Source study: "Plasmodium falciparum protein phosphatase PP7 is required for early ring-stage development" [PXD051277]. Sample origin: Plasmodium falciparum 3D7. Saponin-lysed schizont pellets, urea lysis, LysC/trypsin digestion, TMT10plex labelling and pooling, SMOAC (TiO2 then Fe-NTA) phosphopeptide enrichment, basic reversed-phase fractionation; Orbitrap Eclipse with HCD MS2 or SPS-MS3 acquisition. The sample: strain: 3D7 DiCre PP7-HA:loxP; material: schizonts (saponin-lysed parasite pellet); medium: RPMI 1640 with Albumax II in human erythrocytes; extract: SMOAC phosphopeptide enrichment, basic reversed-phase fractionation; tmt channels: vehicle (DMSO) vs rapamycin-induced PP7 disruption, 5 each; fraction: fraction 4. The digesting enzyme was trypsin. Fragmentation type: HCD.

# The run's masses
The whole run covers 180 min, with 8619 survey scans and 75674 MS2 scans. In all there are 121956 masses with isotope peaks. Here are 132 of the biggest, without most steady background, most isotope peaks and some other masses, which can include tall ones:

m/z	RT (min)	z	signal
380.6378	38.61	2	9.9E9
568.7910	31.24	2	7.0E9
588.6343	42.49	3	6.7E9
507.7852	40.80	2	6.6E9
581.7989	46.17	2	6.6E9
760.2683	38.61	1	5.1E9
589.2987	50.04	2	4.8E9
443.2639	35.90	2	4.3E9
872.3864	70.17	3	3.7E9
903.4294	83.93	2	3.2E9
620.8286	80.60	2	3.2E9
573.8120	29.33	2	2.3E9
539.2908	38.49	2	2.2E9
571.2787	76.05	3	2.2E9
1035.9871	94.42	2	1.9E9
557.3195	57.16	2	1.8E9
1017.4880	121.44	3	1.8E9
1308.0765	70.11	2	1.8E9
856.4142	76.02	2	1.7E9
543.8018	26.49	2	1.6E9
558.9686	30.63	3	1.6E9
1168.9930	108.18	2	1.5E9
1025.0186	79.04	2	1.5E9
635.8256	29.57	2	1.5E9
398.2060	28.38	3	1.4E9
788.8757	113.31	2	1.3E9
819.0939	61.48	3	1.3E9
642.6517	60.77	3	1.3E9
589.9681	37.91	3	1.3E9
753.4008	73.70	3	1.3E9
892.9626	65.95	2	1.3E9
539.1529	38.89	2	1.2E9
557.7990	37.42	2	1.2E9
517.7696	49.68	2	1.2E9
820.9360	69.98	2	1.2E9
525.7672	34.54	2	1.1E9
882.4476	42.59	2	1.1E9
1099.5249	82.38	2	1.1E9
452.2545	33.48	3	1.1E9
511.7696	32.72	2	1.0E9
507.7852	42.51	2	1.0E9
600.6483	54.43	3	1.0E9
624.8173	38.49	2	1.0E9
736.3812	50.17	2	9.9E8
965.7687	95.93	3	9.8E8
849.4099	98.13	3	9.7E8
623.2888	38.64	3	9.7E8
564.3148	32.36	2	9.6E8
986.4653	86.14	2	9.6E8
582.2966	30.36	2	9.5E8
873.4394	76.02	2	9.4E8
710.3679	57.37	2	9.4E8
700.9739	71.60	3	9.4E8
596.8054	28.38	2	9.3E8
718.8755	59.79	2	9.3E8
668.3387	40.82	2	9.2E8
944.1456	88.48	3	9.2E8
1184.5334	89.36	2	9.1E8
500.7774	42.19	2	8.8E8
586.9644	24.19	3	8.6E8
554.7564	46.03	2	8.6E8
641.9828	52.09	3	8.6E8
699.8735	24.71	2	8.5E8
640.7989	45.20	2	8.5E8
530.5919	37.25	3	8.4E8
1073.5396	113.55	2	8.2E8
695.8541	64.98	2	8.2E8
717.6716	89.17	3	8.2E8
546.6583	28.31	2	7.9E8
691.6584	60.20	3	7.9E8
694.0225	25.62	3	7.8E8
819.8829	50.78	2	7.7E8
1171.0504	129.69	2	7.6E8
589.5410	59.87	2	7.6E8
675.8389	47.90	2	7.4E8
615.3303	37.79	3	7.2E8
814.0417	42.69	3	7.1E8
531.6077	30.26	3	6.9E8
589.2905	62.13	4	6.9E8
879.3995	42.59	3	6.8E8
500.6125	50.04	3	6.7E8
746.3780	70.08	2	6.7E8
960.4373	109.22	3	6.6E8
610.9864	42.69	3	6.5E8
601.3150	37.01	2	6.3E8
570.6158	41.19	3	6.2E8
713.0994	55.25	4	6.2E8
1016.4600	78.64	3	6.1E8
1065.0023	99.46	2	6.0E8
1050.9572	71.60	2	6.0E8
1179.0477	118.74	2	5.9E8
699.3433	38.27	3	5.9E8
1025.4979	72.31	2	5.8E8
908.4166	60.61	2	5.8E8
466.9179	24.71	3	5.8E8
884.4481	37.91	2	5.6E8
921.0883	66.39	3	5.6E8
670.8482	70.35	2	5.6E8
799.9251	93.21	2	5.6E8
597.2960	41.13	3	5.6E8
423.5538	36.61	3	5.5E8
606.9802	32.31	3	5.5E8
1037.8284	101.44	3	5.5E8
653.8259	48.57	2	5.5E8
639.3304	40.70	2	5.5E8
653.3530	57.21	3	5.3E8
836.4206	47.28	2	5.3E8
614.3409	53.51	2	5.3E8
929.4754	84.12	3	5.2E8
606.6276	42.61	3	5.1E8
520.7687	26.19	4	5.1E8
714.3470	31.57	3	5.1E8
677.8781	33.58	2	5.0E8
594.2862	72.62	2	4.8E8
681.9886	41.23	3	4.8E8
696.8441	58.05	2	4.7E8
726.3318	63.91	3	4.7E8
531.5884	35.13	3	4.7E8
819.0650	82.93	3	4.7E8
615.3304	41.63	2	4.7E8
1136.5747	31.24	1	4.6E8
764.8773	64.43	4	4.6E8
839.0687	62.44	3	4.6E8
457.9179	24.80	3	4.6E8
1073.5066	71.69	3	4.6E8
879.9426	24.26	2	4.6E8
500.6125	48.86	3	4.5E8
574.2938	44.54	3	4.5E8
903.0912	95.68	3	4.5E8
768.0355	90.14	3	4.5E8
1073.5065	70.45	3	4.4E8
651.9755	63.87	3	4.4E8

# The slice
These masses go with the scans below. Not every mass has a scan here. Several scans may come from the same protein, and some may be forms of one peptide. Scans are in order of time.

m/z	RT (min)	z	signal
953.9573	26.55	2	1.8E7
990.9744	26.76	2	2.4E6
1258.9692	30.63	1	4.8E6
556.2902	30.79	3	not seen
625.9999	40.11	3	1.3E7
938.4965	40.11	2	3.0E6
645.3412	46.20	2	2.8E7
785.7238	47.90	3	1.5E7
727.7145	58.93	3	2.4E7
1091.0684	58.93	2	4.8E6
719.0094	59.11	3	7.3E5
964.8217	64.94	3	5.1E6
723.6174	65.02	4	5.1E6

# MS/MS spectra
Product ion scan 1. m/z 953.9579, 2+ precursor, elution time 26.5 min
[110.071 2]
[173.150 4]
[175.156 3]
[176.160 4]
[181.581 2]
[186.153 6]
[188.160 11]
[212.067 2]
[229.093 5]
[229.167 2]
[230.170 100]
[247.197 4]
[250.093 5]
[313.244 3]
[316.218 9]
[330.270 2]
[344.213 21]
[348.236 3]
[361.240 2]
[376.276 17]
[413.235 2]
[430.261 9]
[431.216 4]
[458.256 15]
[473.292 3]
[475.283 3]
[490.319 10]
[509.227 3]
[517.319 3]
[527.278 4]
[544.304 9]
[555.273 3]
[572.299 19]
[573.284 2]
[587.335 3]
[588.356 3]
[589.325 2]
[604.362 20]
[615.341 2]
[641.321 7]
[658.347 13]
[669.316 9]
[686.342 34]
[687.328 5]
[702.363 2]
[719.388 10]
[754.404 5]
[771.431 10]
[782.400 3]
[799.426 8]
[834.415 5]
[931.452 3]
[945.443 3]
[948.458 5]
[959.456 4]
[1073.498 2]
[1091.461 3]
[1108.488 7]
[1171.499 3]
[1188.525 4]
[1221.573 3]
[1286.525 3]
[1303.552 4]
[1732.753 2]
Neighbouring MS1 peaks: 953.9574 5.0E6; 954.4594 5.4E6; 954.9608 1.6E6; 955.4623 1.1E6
Interpreted peaks: y_1 (376.276), y_2 (490.319), y_3 (604.362), y_4 (719.388), y_5 (834.415), y_6 (948.458), y_7 (1108.488), y_8 (1221.573), b_1 (344.213), b_2 (458.256), b_3 (572.299), b_4 (686.342), b_5 (799.426), b_6 (959.456), b_7 (1073.498), b_8 (1188.525), b_9 (1303.552), y_2-NH3 (473.292), y_3-NH3 (587.335), y_4-NH3 (702.363), y_7-NH3 (1091.461), b_3-NH3 (555.273), b_4-NH3 (669.316), b_5-NH3 (782.400), b_8-NH3 (1171.499), b_9-NH3 (1286.525), a_1 (316.218), a_2 (430.261), a_3 (544.304), a_4 (658.347), a_5 (771.431), prec-NH3 2+ (945.443), internal-NN (229.093), whole tag (230.170)
Candidate sequences:
1. [TMT6plex]-NNNNIC[Carbamidomethyl]NDDNNK[TMT6plex], 0.99

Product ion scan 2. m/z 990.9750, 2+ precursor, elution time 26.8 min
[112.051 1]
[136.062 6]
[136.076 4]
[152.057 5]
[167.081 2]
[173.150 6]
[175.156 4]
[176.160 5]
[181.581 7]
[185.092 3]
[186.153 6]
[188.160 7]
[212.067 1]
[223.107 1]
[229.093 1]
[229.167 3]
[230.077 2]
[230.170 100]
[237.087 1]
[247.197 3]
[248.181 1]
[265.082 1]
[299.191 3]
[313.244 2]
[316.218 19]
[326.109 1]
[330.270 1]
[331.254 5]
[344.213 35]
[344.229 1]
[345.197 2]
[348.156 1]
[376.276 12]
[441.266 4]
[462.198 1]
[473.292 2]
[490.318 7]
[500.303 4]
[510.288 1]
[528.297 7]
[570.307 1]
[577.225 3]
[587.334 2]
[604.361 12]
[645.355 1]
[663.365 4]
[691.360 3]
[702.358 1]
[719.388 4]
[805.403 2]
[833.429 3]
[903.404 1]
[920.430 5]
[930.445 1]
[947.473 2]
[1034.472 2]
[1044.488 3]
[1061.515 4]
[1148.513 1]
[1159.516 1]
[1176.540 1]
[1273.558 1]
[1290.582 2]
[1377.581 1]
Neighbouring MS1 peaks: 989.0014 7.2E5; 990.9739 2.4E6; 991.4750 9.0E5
Interpreted peaks: y_1 (376.276), y_2 (490.318), y_3 (604.361), y_4 (719.388), y_5 (833.429), y_6 (947.473), y_7 (1061.515), y_8 (1176.540), y_9 (1290.582), b_1 (344.213), b_2 (441.266), b_3 (528.297), b_4 (691.360), b_5 (805.403), b_6 (920.430), b_7 (1034.472), b_8 (1148.513), b_10 (1377.581), y_2-NH3 (473.292), y_3-NH3 (587.334), y_4-NH3 (702.358), y_6-NH3 (930.445), y_7-NH3 (1044.488), y_8-NH3 (1159.516), y_9-NH3 (1273.558), b_3-H2O (510.288), b_6-NH3 (903.404), a_1 (316.218), a_3 (500.303), a_4 (663.365), internal-PS-H2O (167.081), internal-PS (185.092), internal-NN (229.093), internal-ND (230.077), internal-PSY (348.156), internal-PSYN (462.198), internal-PSYND (577.225), Imm-Y (136.076), whole tag (230.170)
Candidate sequences:
1. [TMT6plex]-NPSYNDNNNDNNK[TMT6plex], 0.99

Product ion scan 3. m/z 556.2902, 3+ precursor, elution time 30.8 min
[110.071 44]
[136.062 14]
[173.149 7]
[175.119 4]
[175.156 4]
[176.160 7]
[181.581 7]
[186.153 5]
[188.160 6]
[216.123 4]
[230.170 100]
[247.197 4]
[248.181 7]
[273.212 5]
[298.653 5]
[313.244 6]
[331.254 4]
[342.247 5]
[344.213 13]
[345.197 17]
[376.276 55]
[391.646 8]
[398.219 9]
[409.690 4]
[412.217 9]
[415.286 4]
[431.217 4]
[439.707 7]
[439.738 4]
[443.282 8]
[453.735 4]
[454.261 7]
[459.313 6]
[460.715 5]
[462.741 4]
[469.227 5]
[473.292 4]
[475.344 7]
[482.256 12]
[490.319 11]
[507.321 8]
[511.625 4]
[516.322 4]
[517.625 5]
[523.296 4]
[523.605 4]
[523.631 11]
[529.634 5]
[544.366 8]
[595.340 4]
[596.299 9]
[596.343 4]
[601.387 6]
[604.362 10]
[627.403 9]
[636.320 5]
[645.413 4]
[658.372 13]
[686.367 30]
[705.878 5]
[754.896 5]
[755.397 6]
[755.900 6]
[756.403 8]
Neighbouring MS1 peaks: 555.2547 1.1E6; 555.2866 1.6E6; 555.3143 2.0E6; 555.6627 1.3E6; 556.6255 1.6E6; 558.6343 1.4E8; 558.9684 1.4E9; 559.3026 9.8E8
Interpreted peaks: y_1 (376.276), y_2 (475.344), b_1 (344.213), b_2 (443.282), b_4 (686.367), b_5 2+ (412.217), b_6 2+ (462.741), y_3-H3PO4 (544.366), y_4-H3PO4 (645.413), b_6-H2O 2+ (453.735), a_2 (415.286), a_4 (658.372), prec-H3PO4 3+ (523.631), Imm-H (110.071), whole tag (230.170)
Candidate sequences:
1. [TMT6plex]-NVNEHTTS[Phospho]VK[TMT6plex], 0.60
2. [TMT6plex]-NVNEHT[Phospho]TSVK[TMT6plex], 0.15
3. [TMT6plex]-NVNEHTT[Phospho]SVK[TMT6plex], 0.15
Same sequence; the site is what is uncertain.

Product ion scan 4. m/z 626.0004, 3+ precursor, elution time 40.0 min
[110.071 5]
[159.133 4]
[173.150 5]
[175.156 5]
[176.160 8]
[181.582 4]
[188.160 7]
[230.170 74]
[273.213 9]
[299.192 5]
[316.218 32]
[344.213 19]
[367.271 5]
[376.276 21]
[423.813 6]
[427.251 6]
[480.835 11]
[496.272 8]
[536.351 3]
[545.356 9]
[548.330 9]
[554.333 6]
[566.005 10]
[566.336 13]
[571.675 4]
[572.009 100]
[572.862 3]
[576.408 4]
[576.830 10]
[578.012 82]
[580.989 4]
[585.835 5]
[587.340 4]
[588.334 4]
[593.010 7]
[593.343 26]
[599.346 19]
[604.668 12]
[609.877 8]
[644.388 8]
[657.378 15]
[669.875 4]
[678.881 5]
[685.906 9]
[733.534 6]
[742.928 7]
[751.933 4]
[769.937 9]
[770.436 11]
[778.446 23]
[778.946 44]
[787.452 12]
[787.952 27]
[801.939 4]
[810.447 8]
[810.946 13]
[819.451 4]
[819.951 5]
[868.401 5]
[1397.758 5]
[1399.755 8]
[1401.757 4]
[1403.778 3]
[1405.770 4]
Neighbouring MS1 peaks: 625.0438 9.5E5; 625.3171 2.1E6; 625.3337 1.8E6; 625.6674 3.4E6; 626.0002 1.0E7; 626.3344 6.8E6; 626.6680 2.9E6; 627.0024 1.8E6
Interpreted peaks: y_1 (376.276), y_2 (733.534), y_2 2+ (367.271), y_3 2+ (423.813), y_4 2+ (480.835), y_5 2+ (545.356), y_6 2+ (609.877), b_1 (344.213), y_5-H2O 2+ (536.351), y_7-H3PO4 2+ (644.388), b_2-CH4SO (427.251), a_1 (316.218), prec-H3PO4 3+ (593.343), prec-CH4SO 3+ (604.668), whole tag (230.170)
Candidate sequences:
1. [TMT6plex]-NM[Oxidation]S[Phospho]EENIK[TMT6plex]K[TMT6plex], 0.99

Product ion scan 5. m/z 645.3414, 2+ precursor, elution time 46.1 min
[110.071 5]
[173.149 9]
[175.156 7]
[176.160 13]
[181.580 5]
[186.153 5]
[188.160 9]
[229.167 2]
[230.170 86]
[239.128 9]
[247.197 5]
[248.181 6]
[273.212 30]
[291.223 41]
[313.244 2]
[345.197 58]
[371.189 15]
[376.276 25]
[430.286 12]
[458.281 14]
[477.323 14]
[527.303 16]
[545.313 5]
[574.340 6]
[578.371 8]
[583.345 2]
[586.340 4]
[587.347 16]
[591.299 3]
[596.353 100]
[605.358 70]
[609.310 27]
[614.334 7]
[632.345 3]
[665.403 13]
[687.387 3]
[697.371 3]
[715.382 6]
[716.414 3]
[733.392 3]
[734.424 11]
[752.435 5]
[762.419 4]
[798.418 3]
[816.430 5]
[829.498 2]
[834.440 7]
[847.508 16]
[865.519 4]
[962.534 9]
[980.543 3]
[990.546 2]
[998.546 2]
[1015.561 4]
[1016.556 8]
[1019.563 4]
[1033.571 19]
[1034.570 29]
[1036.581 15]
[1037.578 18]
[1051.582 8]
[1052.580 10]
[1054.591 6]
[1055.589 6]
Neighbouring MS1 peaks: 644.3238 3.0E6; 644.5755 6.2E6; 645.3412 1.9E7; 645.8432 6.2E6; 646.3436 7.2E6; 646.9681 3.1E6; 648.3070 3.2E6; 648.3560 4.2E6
Interpreted peaks: y_1 (376.276), y_2 (477.323), y_3 (578.371), y_4 (665.403), b_1 (345.197), b_2 (458.281), y_5-H3PO4 (734.424), y_6-H3PO4 (847.508), b_3-H3PO4 (527.303), b_4-H3PO4 (614.334), b_5-H3PO4 (715.382), b_6-H3PO4 (816.430), a_2 (430.286), prec-H3PO4 2+ (596.353), whole tag (230.170)
Candidate sequences:
1. [TMT6plex]-DLS[Phospho]STTK[TMT6plex], 0.85
2. [TMT6plex]-DLSS[Phospho]TTK[TMT6plex], 0.10
Same sequence; the site is what is uncertain.

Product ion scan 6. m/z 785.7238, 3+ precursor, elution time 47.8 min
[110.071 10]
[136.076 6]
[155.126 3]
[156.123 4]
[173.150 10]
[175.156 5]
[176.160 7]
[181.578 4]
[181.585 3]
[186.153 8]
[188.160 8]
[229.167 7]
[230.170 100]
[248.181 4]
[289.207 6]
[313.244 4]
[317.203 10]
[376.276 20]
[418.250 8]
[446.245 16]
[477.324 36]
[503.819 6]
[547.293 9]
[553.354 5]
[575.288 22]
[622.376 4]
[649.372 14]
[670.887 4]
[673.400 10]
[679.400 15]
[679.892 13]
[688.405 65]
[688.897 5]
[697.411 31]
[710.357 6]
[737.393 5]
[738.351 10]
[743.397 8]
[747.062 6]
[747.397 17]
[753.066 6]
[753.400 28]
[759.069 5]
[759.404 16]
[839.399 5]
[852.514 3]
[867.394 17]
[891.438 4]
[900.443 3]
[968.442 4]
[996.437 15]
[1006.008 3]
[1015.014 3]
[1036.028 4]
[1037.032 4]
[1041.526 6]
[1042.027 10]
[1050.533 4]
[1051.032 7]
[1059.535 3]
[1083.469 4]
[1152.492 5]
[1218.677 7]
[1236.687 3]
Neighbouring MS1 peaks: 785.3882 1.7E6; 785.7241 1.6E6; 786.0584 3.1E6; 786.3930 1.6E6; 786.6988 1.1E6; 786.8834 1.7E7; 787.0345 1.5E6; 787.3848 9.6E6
Interpreted peaks: y_1 (376.276), y_2 (477.324), y_4 (649.372), y_5 2+ (503.819), y_6 2+ (553.354), b_1 (317.203), b_2 (446.245), b_3 (575.288), b_4 (738.351), b_5 (867.394), b_6 (996.437), b_7 (1083.469), b_8-H3PO4 (1152.492), a_1 (289.207), a_2 (418.250), a_3 (547.293), a_4 (710.357), a_5 (839.399), a_6 (968.442), prec-H3PO4 3+ (753.066), Imm-Y (136.076), whole tag (230.170)
Candidate sequences:
1. [TMT6plex]-SEEYEESS[Phospho]VK[TMT6plex]GDTK[TMT6plex], 0.90
2. [TMT6plex]-SEEYEES[Phospho]SVK[TMT6plex]GDTK[TMT6plex], 0.05
Same sequence; the site is what is uncertain.

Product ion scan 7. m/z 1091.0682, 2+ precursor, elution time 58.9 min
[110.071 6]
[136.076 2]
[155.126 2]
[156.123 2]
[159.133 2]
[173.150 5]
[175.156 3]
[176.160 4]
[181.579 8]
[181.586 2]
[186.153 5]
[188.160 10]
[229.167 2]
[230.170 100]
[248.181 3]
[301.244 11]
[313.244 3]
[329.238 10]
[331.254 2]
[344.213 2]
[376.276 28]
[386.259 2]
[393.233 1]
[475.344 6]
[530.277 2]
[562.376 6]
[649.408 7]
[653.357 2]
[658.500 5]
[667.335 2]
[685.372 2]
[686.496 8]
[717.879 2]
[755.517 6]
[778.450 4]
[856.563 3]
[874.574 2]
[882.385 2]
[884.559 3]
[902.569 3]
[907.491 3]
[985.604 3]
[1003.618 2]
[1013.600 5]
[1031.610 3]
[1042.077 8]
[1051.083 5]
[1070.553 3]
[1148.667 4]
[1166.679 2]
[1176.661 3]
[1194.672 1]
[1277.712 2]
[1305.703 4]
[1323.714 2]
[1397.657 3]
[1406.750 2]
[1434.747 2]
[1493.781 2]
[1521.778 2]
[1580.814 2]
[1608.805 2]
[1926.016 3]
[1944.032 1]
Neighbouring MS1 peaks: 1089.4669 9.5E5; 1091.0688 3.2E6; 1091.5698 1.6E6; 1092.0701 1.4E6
Interpreted peaks: y_1 (376.276), y_2 (475.344), y_3 (562.376), y_4 (649.408), y_5 (778.450), y_6 (907.491), y_7 (1070.553), b_1 (329.238), b_2 (686.496), y_10-H3PO4 (1397.657), b_3-H3PO4 (755.517), b_4-H3PO4 (884.559), b_5-H3PO4 (1013.600), b_6-H3PO4 (1176.661), b_7-H3PO4 (1305.703), b_7-H3PO4 2+ (653.357), b_8-H3PO4 (1434.747), b_8-H3PO4 2+ (717.879), b_9-H3PO4 (1521.778), b_10-H3PO4 (1608.805), a_1 (301.244), a_2 (658.500), prec-H3PO4 2+ (1042.077), Imm-Y (136.076), whole tag (230.170)
Candidate sequences:
1. [TMT6plex]-VK[TMT6plex]S[Phospho]EEYEESSVK[TMT6plex], 0.99

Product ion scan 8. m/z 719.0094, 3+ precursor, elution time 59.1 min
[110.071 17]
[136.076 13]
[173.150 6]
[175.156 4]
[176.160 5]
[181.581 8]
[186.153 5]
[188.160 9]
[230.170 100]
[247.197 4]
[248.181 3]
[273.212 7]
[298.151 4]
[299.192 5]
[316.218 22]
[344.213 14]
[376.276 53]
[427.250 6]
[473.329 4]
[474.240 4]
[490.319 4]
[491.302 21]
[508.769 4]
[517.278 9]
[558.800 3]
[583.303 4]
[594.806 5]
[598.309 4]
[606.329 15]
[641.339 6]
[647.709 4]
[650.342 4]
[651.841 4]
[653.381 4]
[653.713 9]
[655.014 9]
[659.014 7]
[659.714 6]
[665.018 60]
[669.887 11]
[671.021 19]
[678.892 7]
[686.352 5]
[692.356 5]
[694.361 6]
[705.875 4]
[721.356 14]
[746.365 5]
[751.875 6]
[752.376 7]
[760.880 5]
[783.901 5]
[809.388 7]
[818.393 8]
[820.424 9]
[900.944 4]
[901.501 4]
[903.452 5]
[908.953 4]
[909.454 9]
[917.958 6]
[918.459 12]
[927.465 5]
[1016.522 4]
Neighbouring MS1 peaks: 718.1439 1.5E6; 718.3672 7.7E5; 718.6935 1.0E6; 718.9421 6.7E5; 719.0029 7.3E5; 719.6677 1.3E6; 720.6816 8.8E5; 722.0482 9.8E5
Interpreted peaks: y_1 (376.276), y_2 (491.302), y_3 (606.329), y_4 (721.356), y_5 (820.424), y_7 2+ (517.278), y_10 2+ (705.875), b_1 (344.213), y_7-NH3 (1016.522), y_7-NH3 2+ (508.769), y_8-H2O 2+ (558.800), y_12-H3PO4 2+ (783.901), b_2-CH4SO (427.250), a_1 (316.218), prec-H3PO4 3+ (686.352), Imm-Y (136.076), whole tag (230.170)
Candidate sequences:
1. [TMT6plex]-NM[Oxidation]SS[Phospho]YLTGRVDDDK[TMT6plex], 0.50
2. [TMT6plex]-NM[Oxidation]S[Phospho]SYLTGRVDDDK[TMT6plex], 0.40
3. [TMT6plex]-NM[Oxidation]SSYLT[Phospho]GRVDDDK[TMT6plex], 0.05
Same sequence; the site is what is uncertain.

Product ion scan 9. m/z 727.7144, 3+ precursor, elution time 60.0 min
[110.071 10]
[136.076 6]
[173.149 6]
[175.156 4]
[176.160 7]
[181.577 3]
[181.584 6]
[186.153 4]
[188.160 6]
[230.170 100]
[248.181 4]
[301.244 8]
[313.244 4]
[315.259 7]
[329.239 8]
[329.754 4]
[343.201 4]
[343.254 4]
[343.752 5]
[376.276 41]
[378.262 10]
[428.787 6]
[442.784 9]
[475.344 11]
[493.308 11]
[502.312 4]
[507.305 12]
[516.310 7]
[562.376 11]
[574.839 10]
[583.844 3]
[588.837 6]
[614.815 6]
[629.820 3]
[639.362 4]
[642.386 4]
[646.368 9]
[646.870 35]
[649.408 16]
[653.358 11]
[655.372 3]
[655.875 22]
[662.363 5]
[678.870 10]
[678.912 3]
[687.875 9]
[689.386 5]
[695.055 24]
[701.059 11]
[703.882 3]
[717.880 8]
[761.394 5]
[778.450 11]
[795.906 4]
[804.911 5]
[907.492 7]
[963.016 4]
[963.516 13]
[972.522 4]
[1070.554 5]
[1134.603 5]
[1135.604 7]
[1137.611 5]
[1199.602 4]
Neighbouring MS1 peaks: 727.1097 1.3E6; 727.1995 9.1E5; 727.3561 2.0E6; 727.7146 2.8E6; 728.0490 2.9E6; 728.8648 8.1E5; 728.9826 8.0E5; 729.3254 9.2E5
The same neutral mass as scan 7, at another charge. Shared peaks include scan 7's b_1, y_1, y_2, y_3, y_4, y_5, y_6 and y_7.
Interpreted peaks: y_1 (376.276), y_2 (475.344), y_3 (562.376), y_4 (649.408), y_5 (778.450), y_6 (907.492), y_7 (1070.554), y_8 (1199.602), b_1 (329.239), b_2 2+ (343.752), b_3-H3PO4 2+ (378.262), b_4-H3PO4 2+ (442.784), b_5-H3PO4 2+ (507.305), b_6-H3PO4 2+ (588.837), b_7-H3PO4 2+ (653.358), b_8-H3PO4 2+ (717.880), b_9-H3PO4 2+ (761.394), b_10-H3PO4 2+ (804.911), a_1 (301.244), prec-H3PO4 3+ (695.055), Imm-Y (136.076), whole tag (230.170)
Candidate sequences:
1. [TMT6plex]-VK[TMT6plex]S[Phospho]EEYEESSVK[TMT6plex], 0.99

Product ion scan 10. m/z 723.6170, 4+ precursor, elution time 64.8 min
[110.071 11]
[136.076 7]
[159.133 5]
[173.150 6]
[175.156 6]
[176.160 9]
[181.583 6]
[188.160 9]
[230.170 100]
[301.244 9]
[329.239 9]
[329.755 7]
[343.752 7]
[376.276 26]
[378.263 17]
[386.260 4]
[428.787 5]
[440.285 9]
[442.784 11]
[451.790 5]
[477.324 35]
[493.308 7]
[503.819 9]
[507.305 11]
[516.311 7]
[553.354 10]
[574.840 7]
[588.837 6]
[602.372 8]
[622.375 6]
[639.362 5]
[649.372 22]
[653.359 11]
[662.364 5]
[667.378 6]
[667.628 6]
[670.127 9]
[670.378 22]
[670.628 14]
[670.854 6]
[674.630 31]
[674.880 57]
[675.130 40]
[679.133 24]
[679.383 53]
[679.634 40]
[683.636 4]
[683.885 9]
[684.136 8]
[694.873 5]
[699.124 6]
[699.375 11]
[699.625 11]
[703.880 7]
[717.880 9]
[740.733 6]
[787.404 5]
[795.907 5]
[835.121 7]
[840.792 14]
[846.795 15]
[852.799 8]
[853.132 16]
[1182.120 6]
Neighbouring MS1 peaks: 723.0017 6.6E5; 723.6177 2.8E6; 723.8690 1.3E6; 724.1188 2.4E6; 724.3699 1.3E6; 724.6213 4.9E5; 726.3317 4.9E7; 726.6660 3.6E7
Against scan 6, the neutral mass is about 536.29 Da heavier. Recurring here: that scan's y_1, y_2, y_4, y_5 2+ and y_6 2+.
Interpreted peaks: y_1 (376.276), y_2 (477.324), y_4 (649.372), y_5 2+ (503.819), y_6 2+ (553.354), b_1 (329.239), b_2 2+ (343.752), b_3-H3PO4 2+ (378.263), b_4-H3PO4 2+ (442.784), b_5-H3PO4 2+ (507.305), b_6-H3PO4 2+ (588.837), b_7-H3PO4 2+ (653.359), b_8-H3PO4 2+ (717.880), a_1 (301.244), prec-H3PO4 4+ (699.124), Imm-Y (136.076), whole tag (230.170), prec-H3PO4 4+ iso1 (699.375), prec-H3PO4 4+ iso2 (699.625)
Candidate sequences:
1. [TMT6plex]-VK[TMT6plex]S[Phospho]EEYEES[Phospho]SVK[TMT6plex]GDTK[TMT6plex], 0.50
2. [TMT6plex]-VK[TMT6plex]S[Phospho]EEYEESS[Phospho]VK[TMT6plex]GDTK[TMT6plex], 0.45
Same sequence; the site is what is uncertain.

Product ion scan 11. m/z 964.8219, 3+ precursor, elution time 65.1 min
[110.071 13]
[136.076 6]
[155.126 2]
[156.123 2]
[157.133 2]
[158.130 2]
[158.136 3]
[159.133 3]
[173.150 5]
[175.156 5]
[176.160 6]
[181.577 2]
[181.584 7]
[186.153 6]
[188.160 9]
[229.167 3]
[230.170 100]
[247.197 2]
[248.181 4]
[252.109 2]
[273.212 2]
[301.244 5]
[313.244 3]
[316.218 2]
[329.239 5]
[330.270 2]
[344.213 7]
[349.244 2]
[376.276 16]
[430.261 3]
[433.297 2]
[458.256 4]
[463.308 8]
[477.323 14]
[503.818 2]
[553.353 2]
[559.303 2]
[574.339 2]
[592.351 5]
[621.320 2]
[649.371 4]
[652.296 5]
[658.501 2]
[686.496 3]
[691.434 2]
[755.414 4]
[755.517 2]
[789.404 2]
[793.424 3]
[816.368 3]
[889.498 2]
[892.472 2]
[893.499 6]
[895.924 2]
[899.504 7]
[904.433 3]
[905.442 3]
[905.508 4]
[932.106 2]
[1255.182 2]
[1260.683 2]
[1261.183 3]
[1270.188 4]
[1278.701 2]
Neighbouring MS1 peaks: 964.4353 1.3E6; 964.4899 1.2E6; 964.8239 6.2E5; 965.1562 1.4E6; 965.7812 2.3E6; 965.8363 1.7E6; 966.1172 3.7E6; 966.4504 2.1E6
Interpreted peaks: y_1 (376.276), y_2 (477.323), y_3 (592.351), y_4 (649.371), y_5 2+ (503.818), y_6 2+ (553.353), b_1 (329.239), b_2 (686.496), y_3-H2O (574.339), b_3-H3PO4 (755.517), a_1 (301.244), a_2 (658.501), Imm-Y (136.076), whole tag (230.170)
Candidate sequences:
1. [TMT6plex]-VK[TMT6plex]S[Phospho]EEY[Phospho]EESSVK[TMT6plex]GDTK[TMT6plex] as its M+1 isotope, 0.30
2. [TMT6plex]-VK[TMT6plex]S[Phospho]EEYEESS[Phospho]VK[TMT6plex]GDTK[TMT6plex] as its M+1 isotope, 0.20
3. [TMT6plex]-VK[TMT6plex]S[Phospho]EEYEES[Phospho]SVK[TMT6plex]GDTK[TMT6plex] as its M+1 isotope, 0.15
4. [TMT6plex]-VK[TMT6plex]SEEY[Phospho]EESS[Phospho]VK[TMT6plex]GDTK[TMT6plex] as its M+1 isotope, 0.10
Same sequence; the site is what is uncertain.

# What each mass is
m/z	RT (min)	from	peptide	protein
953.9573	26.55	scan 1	[TMT6plex]-NNNNIC[Carbamidomethyl]NDDNNK[TMT6plex]	RING zinc finger protein, putative (Q8IM37)
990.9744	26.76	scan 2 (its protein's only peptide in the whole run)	[TMT6plex]-NPSYNDNNNDNNK[TMT6plex]	Cytosolic Fe-S cluster assembly factor NAR1, putative (C6KSY3) (rests on one peptide)
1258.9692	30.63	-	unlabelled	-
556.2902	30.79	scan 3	[TMT6plex]-NVNEHTTS[Phospho]VK[TMT6plex] (site uncertain)	RING zinc finger protein, putative (Q8IM37)
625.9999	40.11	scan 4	[TMT6plex]-NM[Oxidation]S[Phospho]EENIK[TMT6plex]K[TMT6plex]	RING zinc finger protein, putative (Q8IM37)
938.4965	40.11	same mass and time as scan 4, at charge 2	[TMT6plex]-NM[Oxidation]S[Phospho]EENIK[TMT6plex]K[TMT6plex]	RING zinc finger protein, putative (Q8IM37)
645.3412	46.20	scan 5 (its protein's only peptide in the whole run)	[TMT6plex]-DLS[Phospho]STTK[TMT6plex] (site uncertain)	SNARE protein (Q8I346) (rests on one peptide)
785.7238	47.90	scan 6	[TMT6plex]-SEEYEESS[Phospho]VK[TMT6plex]GDTK[TMT6plex] (site uncertain)	RING-type domain-containing protein (B9ZSI0)
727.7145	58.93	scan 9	[TMT6plex]-VK[TMT6plex]S[Phospho]EEYEESSVK[TMT6plex]	RING-type domain-containing protein (B9ZSI0)
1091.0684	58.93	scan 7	[TMT6plex]-VK[TMT6plex]S[Phospho]EEYEESSVK[TMT6plex]	RING-type domain-containing protein (B9ZSI0)
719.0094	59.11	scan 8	[TMT6plex]-NM[Oxidation]SS[Phospho]YLTGRVDDDK[TMT6plex] (site uncertain)	RING-type domain-containing protein (B9ZSI0)
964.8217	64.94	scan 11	[TMT6plex]-VK[TMT6plex]S[Phospho]EEY[Phospho]EESSVK[TMT6plex]GDTK[TMT6plex] as its M+1 isotope (only a guess)	RING-type domain-containing protein (B9ZSI0), if the peptide is right
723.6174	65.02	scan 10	[TMT6plex]-VK[TMT6plex]S[Phospho]EEYEES[Phospho]SVK[TMT6plex]GDTK[TMT6plex] (site uncertain)	RING-type domain-containing protein (B9ZSI0)

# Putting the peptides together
- Scans 1, 3 and 4: 3 peptides of RING zinc finger protein, putative (PF3D7_1405700, Q8IM37). These scans cover residues 61-70, 105-116 and 575-583 of its 719 residues.
- Scans 6, 7, 8, 9 and 10: 4 peptides of RING-type domain-containing protein (PF3D7_0103300, B9ZSI0). These scans cover residues 463-478 and 489-502 of its 918 residues. Scan 11 may belong here too.